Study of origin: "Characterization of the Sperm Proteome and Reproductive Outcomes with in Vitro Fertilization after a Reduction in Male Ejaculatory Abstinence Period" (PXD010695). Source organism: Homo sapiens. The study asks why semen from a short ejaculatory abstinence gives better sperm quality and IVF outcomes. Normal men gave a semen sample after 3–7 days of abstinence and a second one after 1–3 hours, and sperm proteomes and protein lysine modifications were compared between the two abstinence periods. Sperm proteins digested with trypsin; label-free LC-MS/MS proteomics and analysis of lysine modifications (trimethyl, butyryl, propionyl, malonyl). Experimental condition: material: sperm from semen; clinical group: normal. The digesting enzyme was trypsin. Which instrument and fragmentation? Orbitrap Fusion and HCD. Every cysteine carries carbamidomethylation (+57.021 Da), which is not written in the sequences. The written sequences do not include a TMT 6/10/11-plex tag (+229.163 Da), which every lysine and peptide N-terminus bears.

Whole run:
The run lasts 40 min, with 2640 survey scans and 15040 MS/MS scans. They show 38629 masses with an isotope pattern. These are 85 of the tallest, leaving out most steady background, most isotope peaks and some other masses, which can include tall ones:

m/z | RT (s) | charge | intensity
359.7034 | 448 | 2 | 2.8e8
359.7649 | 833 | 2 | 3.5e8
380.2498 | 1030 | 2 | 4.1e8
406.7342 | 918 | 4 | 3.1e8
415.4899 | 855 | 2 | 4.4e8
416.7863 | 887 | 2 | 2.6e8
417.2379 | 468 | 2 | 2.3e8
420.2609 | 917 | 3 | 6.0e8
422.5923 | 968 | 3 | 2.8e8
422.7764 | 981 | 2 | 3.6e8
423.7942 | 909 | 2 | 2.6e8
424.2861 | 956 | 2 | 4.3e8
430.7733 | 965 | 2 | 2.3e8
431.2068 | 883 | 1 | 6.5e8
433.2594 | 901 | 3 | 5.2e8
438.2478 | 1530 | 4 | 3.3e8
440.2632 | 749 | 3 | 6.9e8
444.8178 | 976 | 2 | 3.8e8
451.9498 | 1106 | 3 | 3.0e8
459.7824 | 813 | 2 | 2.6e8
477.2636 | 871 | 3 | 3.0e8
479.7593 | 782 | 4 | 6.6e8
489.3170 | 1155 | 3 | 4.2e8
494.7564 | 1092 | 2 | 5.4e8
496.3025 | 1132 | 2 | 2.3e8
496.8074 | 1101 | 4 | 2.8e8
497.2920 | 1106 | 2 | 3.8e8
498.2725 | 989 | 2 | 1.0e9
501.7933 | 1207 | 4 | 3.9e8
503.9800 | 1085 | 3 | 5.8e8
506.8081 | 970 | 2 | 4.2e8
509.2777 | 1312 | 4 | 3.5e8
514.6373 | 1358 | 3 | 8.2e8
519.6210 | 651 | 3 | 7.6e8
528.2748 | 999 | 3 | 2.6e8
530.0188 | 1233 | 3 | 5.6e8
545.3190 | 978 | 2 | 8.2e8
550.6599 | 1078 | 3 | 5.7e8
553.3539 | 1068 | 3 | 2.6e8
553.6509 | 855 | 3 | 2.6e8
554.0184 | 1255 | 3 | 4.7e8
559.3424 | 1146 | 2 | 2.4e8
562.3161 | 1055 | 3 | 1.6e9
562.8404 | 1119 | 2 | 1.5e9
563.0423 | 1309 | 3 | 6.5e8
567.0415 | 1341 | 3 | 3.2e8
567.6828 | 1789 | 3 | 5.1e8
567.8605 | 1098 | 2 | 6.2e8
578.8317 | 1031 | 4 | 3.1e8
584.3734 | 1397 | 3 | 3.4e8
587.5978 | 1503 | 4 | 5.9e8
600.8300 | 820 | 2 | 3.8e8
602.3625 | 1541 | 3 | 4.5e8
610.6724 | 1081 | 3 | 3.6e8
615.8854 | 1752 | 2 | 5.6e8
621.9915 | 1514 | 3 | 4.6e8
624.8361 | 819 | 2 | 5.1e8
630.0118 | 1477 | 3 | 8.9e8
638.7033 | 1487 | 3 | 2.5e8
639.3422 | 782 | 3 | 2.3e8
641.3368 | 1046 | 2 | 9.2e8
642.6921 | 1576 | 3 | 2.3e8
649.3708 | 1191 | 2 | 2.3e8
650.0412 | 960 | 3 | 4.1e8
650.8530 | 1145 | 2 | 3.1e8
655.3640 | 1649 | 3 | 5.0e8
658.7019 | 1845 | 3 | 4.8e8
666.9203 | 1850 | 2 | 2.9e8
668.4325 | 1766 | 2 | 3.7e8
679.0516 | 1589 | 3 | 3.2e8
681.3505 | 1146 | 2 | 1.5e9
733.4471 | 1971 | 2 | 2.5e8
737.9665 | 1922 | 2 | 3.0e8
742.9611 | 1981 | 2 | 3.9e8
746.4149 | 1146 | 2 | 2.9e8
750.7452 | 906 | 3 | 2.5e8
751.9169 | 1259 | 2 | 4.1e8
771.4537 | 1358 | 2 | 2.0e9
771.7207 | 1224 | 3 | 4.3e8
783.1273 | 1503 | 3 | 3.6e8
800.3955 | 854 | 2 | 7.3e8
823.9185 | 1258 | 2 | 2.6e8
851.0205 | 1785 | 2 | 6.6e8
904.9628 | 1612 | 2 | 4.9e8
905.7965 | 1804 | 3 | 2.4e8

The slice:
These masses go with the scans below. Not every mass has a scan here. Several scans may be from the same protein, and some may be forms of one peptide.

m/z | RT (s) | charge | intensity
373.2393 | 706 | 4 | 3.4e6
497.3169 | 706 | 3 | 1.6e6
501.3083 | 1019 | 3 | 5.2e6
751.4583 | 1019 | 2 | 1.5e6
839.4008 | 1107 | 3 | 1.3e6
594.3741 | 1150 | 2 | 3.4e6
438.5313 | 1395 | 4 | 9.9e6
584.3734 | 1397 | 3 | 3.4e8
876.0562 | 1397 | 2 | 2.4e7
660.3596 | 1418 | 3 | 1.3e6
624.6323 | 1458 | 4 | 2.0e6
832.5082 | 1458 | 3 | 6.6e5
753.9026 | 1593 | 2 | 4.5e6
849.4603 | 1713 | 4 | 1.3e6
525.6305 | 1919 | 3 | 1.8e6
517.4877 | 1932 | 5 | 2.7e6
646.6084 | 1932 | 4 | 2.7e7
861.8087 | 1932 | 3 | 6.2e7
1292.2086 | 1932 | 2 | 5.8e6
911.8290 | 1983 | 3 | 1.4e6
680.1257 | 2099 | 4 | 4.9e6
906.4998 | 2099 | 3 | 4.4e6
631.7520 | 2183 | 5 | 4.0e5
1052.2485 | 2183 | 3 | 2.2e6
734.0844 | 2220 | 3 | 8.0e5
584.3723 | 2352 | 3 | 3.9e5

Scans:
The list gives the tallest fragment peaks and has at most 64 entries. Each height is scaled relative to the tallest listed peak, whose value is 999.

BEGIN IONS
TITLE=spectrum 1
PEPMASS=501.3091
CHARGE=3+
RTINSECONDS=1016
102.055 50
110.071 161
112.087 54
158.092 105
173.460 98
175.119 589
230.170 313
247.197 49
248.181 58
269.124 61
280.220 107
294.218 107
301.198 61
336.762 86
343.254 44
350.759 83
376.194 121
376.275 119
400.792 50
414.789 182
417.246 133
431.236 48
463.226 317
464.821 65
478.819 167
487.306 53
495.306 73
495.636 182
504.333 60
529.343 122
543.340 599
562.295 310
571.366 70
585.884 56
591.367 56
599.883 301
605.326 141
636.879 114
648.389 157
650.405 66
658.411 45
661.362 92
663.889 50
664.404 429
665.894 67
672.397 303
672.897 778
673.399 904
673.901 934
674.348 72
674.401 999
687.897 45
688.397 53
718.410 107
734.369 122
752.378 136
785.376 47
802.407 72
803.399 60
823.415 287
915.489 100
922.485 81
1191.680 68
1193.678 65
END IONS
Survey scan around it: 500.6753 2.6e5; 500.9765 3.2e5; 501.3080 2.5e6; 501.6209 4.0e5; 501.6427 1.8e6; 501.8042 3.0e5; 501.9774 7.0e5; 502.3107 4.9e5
Rank 1: KLQQELER 99%
Matched peaks: 543.340 (b5++); 175.119 (y1); 664.404 (b7++); 230.170 (cleaved tag); 599.883 (b6++); 495.636 (prec-NH3+++); 414.789 (b3++); 478.819 (b4++); 417.246 (y3); 294.218 (b1++); 158.092 (y1-NH3); 915.489 (y7); 350.759 (b2++); 495.306 (prec-H2O+++); 674.348 (y5); 802.407 (y6); 591.367 (b6-NH3++); 112.087 (imm(R-NH3)); 102.055 (imm(E)); 785.376 (y6-NH3)

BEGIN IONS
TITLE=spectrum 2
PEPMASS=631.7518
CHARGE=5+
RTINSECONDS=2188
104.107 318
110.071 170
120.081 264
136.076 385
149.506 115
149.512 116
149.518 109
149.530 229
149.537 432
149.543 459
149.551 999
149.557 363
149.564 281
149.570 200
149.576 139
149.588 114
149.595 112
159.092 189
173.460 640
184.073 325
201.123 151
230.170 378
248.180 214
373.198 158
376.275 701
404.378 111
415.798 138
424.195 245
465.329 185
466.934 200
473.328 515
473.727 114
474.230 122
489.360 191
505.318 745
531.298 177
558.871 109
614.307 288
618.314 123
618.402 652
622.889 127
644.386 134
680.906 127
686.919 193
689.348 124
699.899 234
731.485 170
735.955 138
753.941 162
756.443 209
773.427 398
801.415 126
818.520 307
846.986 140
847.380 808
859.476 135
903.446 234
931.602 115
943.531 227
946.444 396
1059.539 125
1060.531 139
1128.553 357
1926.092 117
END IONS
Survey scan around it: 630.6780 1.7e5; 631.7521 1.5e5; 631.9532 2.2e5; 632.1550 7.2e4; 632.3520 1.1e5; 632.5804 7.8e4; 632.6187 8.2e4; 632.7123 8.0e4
Rank 1: ETAIELGYLTAEQFDEWVKPK 99%
Matched peaks: 376.275 (y1); 473.328 (y2); 773.427 (b5); 136.076 (imm(Y)); 230.170 (cleaved tag); 120.081 (imm(F)); 943.531 (b7); 159.092 (imm(W)); 465.329 (y4++); 531.298 (b3); 753.941 (y8++); 415.798 (y3++); 644.386 (b4); 622.889 (y6++)

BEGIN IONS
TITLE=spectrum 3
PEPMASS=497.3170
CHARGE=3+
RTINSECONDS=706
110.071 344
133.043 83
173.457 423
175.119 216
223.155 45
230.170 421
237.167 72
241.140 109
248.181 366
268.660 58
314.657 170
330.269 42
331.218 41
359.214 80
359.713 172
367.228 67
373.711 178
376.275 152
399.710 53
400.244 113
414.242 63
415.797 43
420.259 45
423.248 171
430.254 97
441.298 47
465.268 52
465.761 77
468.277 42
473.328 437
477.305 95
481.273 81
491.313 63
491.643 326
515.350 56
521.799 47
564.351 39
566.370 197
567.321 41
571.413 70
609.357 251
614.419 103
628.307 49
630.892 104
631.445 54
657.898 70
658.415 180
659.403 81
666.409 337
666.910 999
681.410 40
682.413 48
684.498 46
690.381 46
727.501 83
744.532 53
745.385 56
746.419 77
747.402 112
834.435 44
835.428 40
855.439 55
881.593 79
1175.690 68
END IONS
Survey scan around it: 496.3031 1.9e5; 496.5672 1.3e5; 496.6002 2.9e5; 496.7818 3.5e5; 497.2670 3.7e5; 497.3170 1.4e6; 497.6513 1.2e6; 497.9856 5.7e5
Rank 1: EHLHIVKR 99%
Matched peaks: 230.170 (cleaved tag); 110.071 (imm(H)); 491.643 (prec-NH3+++); 609.357 (b3); 175.119 (y1); 566.370 (y7++); 658.415 (b7++); 373.711 (b4++); 614.419 (y3-NH3); 430.254 (b5++); 727.501 (y4-NH3); 359.214 (b1); 881.593 (y5); 746.419 (b4); 491.313 (prec-H2O+++); 515.350 (y2-NH3); 631.445 (y3); 744.532 (y4); 441.298 (y5++); 468.277 (a2); 331.218 (a1)
Looks chimeric with: HNM[Oxidation]LGGCPK (3+, m/z 496.60): 376.275 (y1); 473.328 (y2); 481.273 (b2); 628.307 (b3); 690.381 (y4); 747.402 (y5); 855.439 (b6)

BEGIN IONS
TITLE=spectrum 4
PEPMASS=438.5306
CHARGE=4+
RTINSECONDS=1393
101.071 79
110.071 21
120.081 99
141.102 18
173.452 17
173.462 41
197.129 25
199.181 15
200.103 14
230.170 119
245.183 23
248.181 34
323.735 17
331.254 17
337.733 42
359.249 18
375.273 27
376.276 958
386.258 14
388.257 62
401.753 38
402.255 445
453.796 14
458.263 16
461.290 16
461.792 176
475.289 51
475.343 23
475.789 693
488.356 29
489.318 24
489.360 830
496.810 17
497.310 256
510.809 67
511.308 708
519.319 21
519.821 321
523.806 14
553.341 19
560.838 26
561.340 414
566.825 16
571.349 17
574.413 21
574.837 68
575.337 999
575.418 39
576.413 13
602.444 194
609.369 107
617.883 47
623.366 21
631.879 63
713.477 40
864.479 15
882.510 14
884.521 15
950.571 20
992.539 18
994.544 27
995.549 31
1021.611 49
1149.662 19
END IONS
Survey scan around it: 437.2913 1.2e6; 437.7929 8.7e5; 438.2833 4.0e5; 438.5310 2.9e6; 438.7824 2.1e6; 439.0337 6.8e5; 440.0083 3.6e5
Rank 1: SKEFAQIIK 99%
Matched peaks: 575.337 (b6++); 376.276 (y1); 489.360 (y2); 511.308 (b5++); 475.789 (b4++); 402.255 (b3++); 602.444 (y3); 230.170 (cleaved tag); 120.081 (imm(F)); 101.071 (imm(Q)); 631.879 (b7++); 1021.611 (b5); 337.733 (b2++); 713.477 (y4-NH3); 245.183 (y2++); 623.366 (b7-NH3++); 950.571 (b4); 1149.662 (b6); 359.249 (y1-NH3); 566.825 (b6-NH3++); 200.103 (int(AQ))

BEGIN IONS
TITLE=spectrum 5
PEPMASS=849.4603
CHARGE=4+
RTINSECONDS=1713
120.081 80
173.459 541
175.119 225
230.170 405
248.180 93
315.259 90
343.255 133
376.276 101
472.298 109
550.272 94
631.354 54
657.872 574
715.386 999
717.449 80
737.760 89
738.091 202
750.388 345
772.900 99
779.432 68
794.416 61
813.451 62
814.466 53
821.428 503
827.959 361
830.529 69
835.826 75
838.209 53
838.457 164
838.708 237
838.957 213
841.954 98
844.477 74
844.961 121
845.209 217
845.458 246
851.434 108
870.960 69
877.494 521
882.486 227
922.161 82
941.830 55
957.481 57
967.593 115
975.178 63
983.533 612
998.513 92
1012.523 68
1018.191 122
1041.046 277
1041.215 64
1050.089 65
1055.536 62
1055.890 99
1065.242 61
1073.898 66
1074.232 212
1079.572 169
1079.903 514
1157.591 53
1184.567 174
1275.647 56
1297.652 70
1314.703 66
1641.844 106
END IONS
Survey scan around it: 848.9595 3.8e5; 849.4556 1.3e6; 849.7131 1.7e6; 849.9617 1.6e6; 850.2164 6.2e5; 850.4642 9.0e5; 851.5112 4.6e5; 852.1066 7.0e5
Rank 1: IEYDTFGELKVPN[Deamidated]DKYYGAQTVR 99%
Matched peaks: 715.386 (y10++); 983.533 (b13++); 657.872 (y9++); 877.494 (b11++); 821.428 (y12++); 230.170 (cleaved tag); 827.959 (b10++); 750.388 (b4); 1041.046 (b14++); 845.458 (prec-NH3++++ M+1); 882.486 (y19+++); 175.119 (y1); 845.209 (prec-NH3++++); 1074.232 (b22+++); 738.091 (y15+++ M+1); 1184.567 (b8); 343.255 (b1); 1018.191 (y22+++); 844.961 (prec-H2O++++); 472.298 (b2); 851.434 (b5); 1641.844 (y12); 772.900 (y11++); 998.513 (b6); 315.259 (a1); 737.760 (y15+++); 922.161 (b17+++); 120.081 (imm(F)); 1297.652 (b9); 870.960 (y13++); 1314.703 (y19-NH3++); 1041.215 (b21+++); 975.178 (y21+++); 813.451 (b15+++); 794.416 (y7); 957.481 (y8); 631.354 (y6)

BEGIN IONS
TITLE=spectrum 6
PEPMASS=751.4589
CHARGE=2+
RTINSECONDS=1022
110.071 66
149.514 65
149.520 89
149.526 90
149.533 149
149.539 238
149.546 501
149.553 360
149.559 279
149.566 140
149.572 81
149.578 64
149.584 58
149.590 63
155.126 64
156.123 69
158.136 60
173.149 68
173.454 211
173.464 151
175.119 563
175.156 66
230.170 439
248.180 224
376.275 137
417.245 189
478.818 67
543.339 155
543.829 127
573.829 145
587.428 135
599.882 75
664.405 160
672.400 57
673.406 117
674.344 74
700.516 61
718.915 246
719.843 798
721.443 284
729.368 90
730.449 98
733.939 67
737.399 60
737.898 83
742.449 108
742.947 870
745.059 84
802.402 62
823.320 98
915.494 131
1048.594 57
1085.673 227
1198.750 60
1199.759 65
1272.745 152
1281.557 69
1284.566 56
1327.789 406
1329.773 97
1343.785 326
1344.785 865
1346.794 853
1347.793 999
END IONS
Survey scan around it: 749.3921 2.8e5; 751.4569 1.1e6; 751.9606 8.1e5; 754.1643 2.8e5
The same neutral mass as scan 1, in a different charge state and at about the same time. Recurring here: scan 1's b5++, b6++, b7++, y1, y3, y5, y6 and y7.
Rank 1: KLQQELER 99%
Matched peaks: 742.947 (prec-NH3++); 175.119 (y1); 230.170 (cleaved tag); 1327.789 (b7); 1085.673 (b5); 417.245 (y3); 664.405 (b7++); 543.339 (b5++); 587.428 (b1); 915.494 (y7); 742.449 (prec-H2O++); 599.882 (b6++); 674.344 (y5); 478.818 (b4++); 1199.759 (b6 M+1); 802.402 (y6); 700.516 (b2); 1198.750 (b6)

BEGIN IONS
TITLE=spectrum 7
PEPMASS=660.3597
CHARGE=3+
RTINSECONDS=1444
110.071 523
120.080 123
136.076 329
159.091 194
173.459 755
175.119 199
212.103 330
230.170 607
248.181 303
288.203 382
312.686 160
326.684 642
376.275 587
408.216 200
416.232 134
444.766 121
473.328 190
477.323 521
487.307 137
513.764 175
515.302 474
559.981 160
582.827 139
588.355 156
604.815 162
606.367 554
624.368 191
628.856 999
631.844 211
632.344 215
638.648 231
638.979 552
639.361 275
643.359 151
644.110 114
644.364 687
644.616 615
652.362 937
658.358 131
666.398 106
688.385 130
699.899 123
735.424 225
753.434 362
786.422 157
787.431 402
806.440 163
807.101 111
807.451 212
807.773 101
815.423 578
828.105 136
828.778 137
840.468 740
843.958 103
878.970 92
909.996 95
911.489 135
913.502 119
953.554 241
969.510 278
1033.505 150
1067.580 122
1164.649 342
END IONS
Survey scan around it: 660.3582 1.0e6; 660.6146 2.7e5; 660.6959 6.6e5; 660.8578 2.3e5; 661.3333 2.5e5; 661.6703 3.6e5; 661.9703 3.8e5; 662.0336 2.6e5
Rank 1: GEVHYPNLSFETK 99%
Matched peaks: 652.362 (b4); 840.468 (y5); 326.684 (b4++); 230.170 (cleaved tag); 376.275 (y1); 815.423 (b5); 606.367 (y3); 110.071 (imm(H)); 477.323 (y2); 515.302 (b3); 787.431 (a5); 753.434 (y4); 1164.649 (y8); 212.103 (int(PN)); 136.076 (imm(Y)); 953.554 (y6); 735.424 (y4-H2O); 408.216 (b5++); 624.368 (a4); 513.764 (b7++); 604.815 (b9-H2O++); 588.355 (y3-H2O); 582.827 (y8++); 487.307 (a3); 416.232 (b2); 120.080 (imm(F))

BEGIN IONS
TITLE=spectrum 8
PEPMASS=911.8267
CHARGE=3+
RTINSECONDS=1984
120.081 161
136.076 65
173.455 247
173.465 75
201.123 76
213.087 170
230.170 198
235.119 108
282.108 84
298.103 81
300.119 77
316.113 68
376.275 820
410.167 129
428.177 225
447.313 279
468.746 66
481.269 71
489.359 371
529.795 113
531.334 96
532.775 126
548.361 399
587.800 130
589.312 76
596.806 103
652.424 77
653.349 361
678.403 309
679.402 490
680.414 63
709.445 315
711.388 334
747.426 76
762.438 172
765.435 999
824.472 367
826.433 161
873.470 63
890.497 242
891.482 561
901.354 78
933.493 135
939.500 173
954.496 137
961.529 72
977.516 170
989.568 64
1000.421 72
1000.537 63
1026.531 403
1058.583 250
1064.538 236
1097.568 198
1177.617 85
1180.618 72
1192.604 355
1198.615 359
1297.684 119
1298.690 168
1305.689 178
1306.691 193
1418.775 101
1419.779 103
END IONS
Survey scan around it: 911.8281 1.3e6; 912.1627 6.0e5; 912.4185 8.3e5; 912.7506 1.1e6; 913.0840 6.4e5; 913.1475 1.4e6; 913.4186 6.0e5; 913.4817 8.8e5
Rank 1: LM[Oxidation]NESLMLVTALNPHIGYDK 90%
Matched peaks: 376.275 (y1); 824.472 (y5); 711.388 (y4); 1058.583 (y7); 890.497 (prec-CH4SO+++); 1064.538 (b7); 230.170 (cleaved tag); 933.493 (b6); 529.795 (y7++); 1177.617 (b8); 961.529 (y6); 481.269 (y6++); 136.076 (imm(Y)); 1000.537 (b7-CH4SO)

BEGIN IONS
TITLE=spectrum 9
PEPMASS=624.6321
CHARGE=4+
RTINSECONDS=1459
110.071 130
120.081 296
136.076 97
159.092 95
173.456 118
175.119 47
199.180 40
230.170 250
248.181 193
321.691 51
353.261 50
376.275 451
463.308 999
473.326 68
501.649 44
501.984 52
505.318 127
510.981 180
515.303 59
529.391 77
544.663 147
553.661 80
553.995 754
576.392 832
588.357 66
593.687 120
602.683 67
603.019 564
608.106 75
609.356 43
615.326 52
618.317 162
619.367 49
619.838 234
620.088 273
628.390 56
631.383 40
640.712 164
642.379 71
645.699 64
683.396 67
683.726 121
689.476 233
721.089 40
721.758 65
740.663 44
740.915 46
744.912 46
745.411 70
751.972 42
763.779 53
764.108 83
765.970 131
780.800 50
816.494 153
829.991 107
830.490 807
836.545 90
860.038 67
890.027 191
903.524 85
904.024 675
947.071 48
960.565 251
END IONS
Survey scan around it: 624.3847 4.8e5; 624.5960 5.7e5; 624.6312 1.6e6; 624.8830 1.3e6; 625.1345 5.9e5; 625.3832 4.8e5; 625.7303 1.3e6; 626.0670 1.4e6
Rank 1: KKIPCSEEFLLSK 99%
Matched peaks: 463.308 (y2); 576.392 (y3); 830.490 (b8++); 553.995 (b8+++); 904.024 (b9++); 603.019 (b9+++); 376.275 (y1); 120.081 (imm(F)); 960.565 (b10++); 230.170 (cleaved tag); 689.476 (y4); 510.981 (b7+++); 640.712 (b10+++); 765.970 (b7++); 836.545 (y5); 529.391 (b3++); 353.261 (b3+++)

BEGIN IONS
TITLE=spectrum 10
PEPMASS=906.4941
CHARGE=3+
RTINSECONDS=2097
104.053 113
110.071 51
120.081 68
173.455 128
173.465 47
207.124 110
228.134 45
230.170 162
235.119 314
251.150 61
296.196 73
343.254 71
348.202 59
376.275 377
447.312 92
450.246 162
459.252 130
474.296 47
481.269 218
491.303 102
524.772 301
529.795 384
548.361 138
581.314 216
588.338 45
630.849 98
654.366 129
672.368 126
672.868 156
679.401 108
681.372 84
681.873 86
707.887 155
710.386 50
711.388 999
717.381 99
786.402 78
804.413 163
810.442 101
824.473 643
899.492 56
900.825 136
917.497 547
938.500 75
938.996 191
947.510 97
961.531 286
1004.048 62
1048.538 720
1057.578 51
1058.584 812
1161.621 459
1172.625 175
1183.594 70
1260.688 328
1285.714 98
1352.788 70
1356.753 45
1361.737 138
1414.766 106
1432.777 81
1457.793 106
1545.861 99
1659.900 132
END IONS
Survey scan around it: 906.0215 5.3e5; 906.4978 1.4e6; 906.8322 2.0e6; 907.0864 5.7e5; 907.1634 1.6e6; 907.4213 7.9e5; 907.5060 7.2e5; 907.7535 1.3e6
Against scan 8, this peptide measures about 16.00 Da lighter. Recurring here: that scan's y1, y4, y5, y6, y6++, y7 and y7++. Moved by the same mass: that scan's b6 to 917.497, b7 to 1048.538, b8 to 1161.621.
Rank 1: LMNESLMLVTALNPHIGYDK 99%
Matched peaks: 711.388 (y4); 1058.584 (y7); 1048.538 (b7); 824.473 (y5); 917.497 (b6); 1161.621 (b8); 529.795 (y7++); 376.275 (y1); 1260.688 (b9); 235.119 (int(PH)); 961.531 (y6); 481.269 (y6++); 938.996 (b15-NH3++); 1172.625 (y8); 804.413 (b5); 230.170 (cleaved tag); 1361.737 (b10); 900.825 (prec-NH3+++); 1659.900 (b13); 654.366 (y3); 104.053 (imm(M)); 207.124 (int(PH-CO)); 1414.766 (b11-H2O); 1457.793 (y11); 491.303 (y2); 717.381 (b4); 1545.861 (b12); 1285.714 (y9); 947.510 (b15++); 1432.777 (b11); 786.402 (b5-H2O); 938.500 (b15-H2O++); 343.254 (b1); 1004.048 (b16++); 251.150 (int(HI)); 348.202 (int(PHI)); 899.492 (b6-H2O); 110.071 (imm(H)); 474.296 (b2); 228.134 (int(LN)); 588.338 (b3); 1356.753 (y10)

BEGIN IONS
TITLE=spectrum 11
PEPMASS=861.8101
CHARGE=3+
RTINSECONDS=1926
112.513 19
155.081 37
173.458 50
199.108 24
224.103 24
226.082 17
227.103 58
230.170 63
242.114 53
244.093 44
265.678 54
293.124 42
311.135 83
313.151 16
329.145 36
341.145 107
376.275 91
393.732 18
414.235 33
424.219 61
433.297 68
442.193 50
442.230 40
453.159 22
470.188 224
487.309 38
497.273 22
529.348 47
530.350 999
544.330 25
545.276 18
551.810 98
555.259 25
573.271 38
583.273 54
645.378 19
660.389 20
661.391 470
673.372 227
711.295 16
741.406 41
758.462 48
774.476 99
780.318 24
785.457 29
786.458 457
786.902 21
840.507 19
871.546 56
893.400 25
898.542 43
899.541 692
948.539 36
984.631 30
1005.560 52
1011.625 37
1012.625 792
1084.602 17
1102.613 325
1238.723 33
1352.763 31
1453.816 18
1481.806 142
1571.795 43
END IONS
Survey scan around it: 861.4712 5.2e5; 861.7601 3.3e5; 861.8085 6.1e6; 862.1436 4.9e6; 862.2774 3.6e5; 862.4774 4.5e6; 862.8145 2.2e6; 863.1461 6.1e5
Rank 1: SGLGELILPENEPGSSIMPGK 99%
Matched peaks: 530.350 (y3); 1012.625 (b8); 899.541 (b7); 661.391 (y4); 786.458 (b6); 1102.613 (y9); 673.372 (b5); 470.188 (int(PENE)); 1481.806 (b12); 341.145 (int(PEN)); 774.476 (y5); 551.810 (y9++); 376.275 (y1); 433.297 (y2); 230.170 (cleaved tag); 227.103 (int(PE)); 871.546 (a7); 265.678 (y3++); 242.114 (int(PGS)); 1005.560 (y8); 758.462 (a6); 244.093 (int(EN)); 1571.795 (y13); 442.230 (int(PGSSI)); 573.271 (int(PGSSIM)); 487.309 (b3); 155.081 (int(PG)); 948.539 (y7); 329.145 (int(PGSS)); 1238.723 (b10); 1352.763 (b11); 984.631 (a8); 544.330 (b4); 224.103 (int(PGS-H2O)); 199.108 (int(PE-CO)); 645.378 (a5); 1453.816 (a12); 226.082 (int(EN-H2O)); 1084.602 (y9-H2O)

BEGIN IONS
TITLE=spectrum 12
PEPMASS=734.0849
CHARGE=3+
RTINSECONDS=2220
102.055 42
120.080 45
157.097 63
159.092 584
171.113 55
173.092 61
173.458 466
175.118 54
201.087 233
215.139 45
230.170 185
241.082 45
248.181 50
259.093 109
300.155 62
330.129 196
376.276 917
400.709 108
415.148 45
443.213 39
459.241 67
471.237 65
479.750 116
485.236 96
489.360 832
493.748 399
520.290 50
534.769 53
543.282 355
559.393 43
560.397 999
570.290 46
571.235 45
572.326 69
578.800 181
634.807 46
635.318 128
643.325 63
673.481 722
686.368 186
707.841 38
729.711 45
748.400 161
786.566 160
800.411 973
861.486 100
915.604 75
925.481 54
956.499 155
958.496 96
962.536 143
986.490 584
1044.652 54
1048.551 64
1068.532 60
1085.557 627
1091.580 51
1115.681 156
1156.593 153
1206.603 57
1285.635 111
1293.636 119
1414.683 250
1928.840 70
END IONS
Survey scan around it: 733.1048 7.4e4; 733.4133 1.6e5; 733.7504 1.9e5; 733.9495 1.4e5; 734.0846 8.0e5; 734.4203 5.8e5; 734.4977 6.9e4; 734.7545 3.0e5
Rank 1: NDLNNWVAEEILAIK 99%
Matched peaks: 560.397 (y3); 800.411 (b5); 376.276 (y1); 489.360 (y2); 673.481 (y4); 1085.557 (b7); 159.092 (imm(W)); 986.490 (b6); 1414.683 (b10); 201.087 (int(AE)); 330.129 (int(AEE)); 686.368 (b4); 230.170 (cleaved tag); 786.566 (y5); 1115.681 (y8); 1156.593 (b8); 1285.635 (b9); 259.093 (int(EE)); 958.496 (a6); 915.604 (y6); 572.326 (b3); 459.241 (b2); 471.237 (int(NWVA)); 300.155 (int(VAE)); 173.092 (int(AE-CO)); 1068.532 (b7-NH3); 171.113 (int(VA)); 1044.652 (y7); 241.082 (int(EE-H2O)); 102.055 (imm(E)); 443.213 (int(AEEI))

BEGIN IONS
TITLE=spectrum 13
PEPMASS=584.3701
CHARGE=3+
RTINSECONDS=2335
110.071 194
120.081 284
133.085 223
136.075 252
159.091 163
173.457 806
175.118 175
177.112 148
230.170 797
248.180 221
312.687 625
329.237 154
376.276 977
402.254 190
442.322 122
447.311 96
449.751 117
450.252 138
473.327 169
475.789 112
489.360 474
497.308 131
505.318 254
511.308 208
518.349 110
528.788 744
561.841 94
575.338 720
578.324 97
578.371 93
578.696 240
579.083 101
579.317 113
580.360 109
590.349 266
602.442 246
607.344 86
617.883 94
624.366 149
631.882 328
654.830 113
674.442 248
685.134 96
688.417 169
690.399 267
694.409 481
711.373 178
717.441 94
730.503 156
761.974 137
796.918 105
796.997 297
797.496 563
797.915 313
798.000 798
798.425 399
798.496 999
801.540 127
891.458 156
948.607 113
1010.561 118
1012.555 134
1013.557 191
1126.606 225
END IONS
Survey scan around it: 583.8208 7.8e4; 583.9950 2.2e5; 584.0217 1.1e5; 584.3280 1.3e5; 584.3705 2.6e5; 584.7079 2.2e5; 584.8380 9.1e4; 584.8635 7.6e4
The same neutral mass as scan 4, in a different charge state, but 16 min later. The peaks in common include scan 4's b3++, b4++, b5++, b6++, b7++, y1, y2 and y3.
Rank 1: SKEFAQIIK 99%
Matched peaks: 376.276 (y1); 230.170 (cleaved tag); 575.338 (b6++); 489.360 (y2); 631.882 (b7++); 120.081 (imm(F)); 602.442 (y3); 578.696 (prec-NH3+++); 511.308 (b5++); 402.254 (b3++); 688.417 (b8++); 730.503 (y4); 801.540 (y5); 948.607 (y6); 475.789 (b4++); 578.371 (prec-H2O+++)

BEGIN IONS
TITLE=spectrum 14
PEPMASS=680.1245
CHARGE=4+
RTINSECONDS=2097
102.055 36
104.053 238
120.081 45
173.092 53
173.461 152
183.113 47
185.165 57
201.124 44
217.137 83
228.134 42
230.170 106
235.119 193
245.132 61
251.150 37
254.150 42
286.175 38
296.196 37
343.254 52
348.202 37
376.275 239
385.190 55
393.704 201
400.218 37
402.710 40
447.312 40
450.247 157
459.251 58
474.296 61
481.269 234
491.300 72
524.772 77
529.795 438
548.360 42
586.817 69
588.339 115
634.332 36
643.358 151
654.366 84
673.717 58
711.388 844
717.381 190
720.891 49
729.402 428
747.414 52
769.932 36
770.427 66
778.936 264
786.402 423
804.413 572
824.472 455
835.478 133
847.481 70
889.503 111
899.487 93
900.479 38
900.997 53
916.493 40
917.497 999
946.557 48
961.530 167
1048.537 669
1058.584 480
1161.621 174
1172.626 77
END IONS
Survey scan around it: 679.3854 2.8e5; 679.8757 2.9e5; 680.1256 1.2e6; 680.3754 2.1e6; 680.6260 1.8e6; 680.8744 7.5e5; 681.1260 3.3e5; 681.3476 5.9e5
Same neutral mass as scan 10, at another charge and at about the same time. The peaks in common include that scan's y3, y4, y5, y6, y6++, y7, y7++ and y8.
Rank 1: LMNESLMLVTALNPHIGYDK 99%
Matched peaks: 917.497 (b6); 711.388 (y4); 1048.537 (b7); 804.413 (b5); 1058.584 (y7); 824.472 (y5); 529.795 (y7++); 729.402 (y11++); 786.402 (b5-H2O); 778.936 (y12++); 376.275 (y1); 104.053 (imm(M)); 481.269 (y6++); 235.119 (int(PH)); 717.381 (b4); 1161.621 (b8); 961.530 (y6); 643.358 (y9++); 835.478 (y13++); 588.339 (b3); 889.503 (a6); 230.170 (cleaved tag); 899.487 (b6-H2O); 654.366 (y3); 217.137 (int(LM-CO)); 1172.626 (y8); 491.300 (y2); 586.817 (y8++); 770.427 (y12-NH3++); 245.132 (int(LM)); 474.296 (b2); 173.092 (int(TA)); 900.997 (y14++); 343.254 (b1); 720.891 (y11-NH3++); 183.113 (int(SL-H2O)); 201.124 (int(SL)); 228.134 (int(LN)); 286.175 (int(TAL)); 251.150 (int(HI)); 348.202 (int(PHI)); 400.218 (int(TALN)); 102.055 (imm(E)); 769.932 (y12-H2O++)

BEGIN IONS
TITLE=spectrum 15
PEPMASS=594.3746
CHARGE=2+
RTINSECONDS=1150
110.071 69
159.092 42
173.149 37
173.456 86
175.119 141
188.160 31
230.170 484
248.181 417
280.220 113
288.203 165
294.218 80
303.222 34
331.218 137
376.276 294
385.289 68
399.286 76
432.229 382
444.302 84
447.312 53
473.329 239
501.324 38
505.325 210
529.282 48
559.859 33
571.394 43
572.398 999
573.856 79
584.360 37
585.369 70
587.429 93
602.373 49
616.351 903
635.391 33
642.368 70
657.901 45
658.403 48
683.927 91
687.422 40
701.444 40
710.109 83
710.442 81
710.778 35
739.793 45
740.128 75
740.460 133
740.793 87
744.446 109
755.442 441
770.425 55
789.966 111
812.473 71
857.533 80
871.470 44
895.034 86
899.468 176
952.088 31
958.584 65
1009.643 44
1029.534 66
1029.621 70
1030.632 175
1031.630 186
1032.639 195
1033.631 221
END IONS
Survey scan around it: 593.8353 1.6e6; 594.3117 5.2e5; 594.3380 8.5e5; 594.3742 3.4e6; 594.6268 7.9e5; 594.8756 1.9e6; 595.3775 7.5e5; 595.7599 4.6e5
Rank 1: TLGDPVK 98%
Matched peaks: 572.398 (y3); 616.351 (b4); 230.170 (cleaved tag); 376.276 (y1); 473.329 (a3); 331.218 (b1); 744.446 (y5); 444.302 (b2); 857.533 (y6); 812.473 (b6); 585.369 (prec-H2O++); 687.422 (y4); 501.324 (b3); 303.222 (a1)
Looks chimeric with: SDPIQEIR (2+, m/z 593.84): 175.119 (y1); 288.203 (y2); 432.229 (b2); 529.282 (b3); 642.368 (b4); 755.442 (y6); 770.425 (b5); 899.468 (b6)

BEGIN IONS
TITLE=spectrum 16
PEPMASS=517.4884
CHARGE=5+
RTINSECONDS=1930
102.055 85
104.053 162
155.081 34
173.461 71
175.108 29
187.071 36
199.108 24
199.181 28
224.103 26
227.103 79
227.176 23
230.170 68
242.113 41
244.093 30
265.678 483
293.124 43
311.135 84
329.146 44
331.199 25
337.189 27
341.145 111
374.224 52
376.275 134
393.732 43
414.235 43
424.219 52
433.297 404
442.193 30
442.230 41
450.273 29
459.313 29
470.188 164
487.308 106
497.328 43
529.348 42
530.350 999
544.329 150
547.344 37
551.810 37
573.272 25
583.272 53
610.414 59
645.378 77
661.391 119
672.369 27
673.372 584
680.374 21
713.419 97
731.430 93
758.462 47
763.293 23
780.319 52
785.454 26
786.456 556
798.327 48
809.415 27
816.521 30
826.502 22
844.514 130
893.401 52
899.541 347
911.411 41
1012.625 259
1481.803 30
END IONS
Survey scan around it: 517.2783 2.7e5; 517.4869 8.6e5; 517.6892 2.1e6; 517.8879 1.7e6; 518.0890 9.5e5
Same neutral mass as scan 11, in a different charge state and at about the same time. The peaks in common include scan 11's b8, b12, y1, y2, y3, y3++, y4 and y9++.
Rank 1: SGLGELILPENEPGSSIMPGK 99%
Matched peaks: 530.350 (y3); 673.372 (b5); 786.456 (b6); 265.678 (y3++); 433.297 (y2); 899.541 (b7); 1012.625 (b8); 470.188 (int(PENE)); 104.053 (imm(M)); 544.329 (b4); 376.275 (y1); 661.391 (y4); 341.145 (int(PEN)); 487.308 (b3); 102.055 (imm(E)); 227.103 (int(PE)); 645.378 (a5); 230.170 (cleaved tag); 374.224 (b2); 758.462 (a6); 329.146 (int(PGSS)); 442.230 (int(PGSSI)); 242.113 (int(PGS)); 551.810 (y9++); 187.071 (int(GE)); 155.081 (int(PG)); 244.093 (int(EN)); 1481.803 (b12); 459.313 (a3); 199.181 (int(LI-CO)); 224.103 (int(PGS-H2O)); 573.272 (int(PGSSIM)); 331.199 (y4++); 199.108 (int(PE-CO)); 227.176 (int(LI))

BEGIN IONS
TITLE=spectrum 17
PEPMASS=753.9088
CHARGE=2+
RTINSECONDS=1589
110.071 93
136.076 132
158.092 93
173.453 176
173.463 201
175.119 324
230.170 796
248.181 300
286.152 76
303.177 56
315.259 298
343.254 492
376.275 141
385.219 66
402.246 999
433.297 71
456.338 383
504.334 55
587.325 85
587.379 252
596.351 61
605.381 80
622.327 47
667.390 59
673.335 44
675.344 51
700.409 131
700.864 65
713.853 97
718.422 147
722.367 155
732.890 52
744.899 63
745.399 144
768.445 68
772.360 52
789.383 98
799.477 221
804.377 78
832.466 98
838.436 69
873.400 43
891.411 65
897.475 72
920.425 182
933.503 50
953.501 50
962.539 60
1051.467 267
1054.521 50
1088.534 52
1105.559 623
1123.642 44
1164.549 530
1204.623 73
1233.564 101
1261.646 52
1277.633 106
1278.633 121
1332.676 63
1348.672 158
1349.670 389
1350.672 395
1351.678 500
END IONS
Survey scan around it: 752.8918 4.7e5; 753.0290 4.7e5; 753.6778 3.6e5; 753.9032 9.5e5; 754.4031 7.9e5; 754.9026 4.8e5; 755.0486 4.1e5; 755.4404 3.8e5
Rank 1: ILMMNTGDVGAR 90%
Matched peaks: 402.246 (y4); 230.170 (cleaved tag); 1105.559 (b8); 1164.549 (y11); 343.254 (b1); 456.338 (b2); 175.119 (y1); 315.259 (a1); 1051.467 (y10); 587.379 (b3); 920.425 (y9); 718.422 (b4); 700.409 (b4-H2O); 789.383 (y8); 832.466 (b5); 158.092 (y1-NH3); 286.152 (y3-NH3); 1204.623 (b9); 385.219 (y4-NH3); 1332.676 (b11); 744.899 (prec-H2O++); 303.177 (y3); 1088.534 (b8-NH3); 772.360 (y8-NH3); 1261.646 (b10); 675.344 (y7); 933.503 (b6)

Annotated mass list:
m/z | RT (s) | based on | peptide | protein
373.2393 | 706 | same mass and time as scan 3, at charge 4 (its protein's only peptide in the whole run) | EHLHIVKR | LMAN1 (rests on one peptide)
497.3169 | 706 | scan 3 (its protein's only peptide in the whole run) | EHLHIVKR | LMAN1 (rests on one peptide)
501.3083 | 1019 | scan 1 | KLQQELER | HYDIN
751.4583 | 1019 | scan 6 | KLQQELER | HYDIN
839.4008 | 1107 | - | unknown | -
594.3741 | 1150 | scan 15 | TLGDPVK | DNAH12
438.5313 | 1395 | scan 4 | SKEFAQIIK | FH
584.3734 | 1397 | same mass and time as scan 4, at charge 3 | SKEFAQIIK | FH
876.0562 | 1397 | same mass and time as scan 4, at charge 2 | SKEFAQIIK | FH
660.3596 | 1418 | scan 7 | GEVHYPNLSFETK | HYDIN
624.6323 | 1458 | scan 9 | KKIPCSEEFLLSK | DNAH12
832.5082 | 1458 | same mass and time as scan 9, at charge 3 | KKIPCSEEFLLSK | DNAH12
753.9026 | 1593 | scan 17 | ILMMNTGDVGAR | HYDIN
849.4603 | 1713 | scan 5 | IEYDTFGELKVPN[Deamidated]DKYYGAQTVR | FH
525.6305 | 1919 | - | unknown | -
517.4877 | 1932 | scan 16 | SGLGELILPENEPGSSIMPGK | FH
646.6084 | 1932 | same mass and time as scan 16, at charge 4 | SGLGELILPENEPGSSIMPGK | FH
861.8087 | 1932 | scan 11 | SGLGELILPENEPGSSIMPGK | FH
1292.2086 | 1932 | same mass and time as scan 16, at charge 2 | SGLGELILPENEPGSSIMPGK | FH
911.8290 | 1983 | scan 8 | LM[Oxidation]NESLMLVTALNPHIGYDK | FH
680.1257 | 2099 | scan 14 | LMNESLMLVTALNPHIGYDK | FH
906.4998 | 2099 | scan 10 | LMNESLMLVTALNPHIGYDK | FH
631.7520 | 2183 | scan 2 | ETAIELGYLTAEQFDEWVKPK | FH
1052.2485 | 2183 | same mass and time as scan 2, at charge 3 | ETAIELGYLTAEQFDEWVKPK | FH
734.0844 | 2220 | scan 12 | NDLNNWVAEEILAIK | HYDIN
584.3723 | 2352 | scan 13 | SKEFAQIIK | FH

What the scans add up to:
- Scans 1, 6, 7, 12 and 17: 4 peptides of Hydrocephalus-inducing protein homolog (HYDIN, Q4G0P3). These scans cover residues 1132-1146, 1160-1172, 2345-2352 and 4549-4560 of its 5121 residues.
- Scans 2, 4, 5, 8, 10, 11, 13, 14 and 16: 5 peptides of Fumarate hydratase, mitochondrial (FH, P07954). These scans cover residues 52-74, 222-230, 351-371, 448-467 and 484-504 of its 510 residues.
- Scans 9 and 15: 2 peptides of Isoform 3 of Dynein axonemal heavy chain 12 (DNAH12, Q6ZR08-3). These scans cover residues 6-25 of its 1093 residues.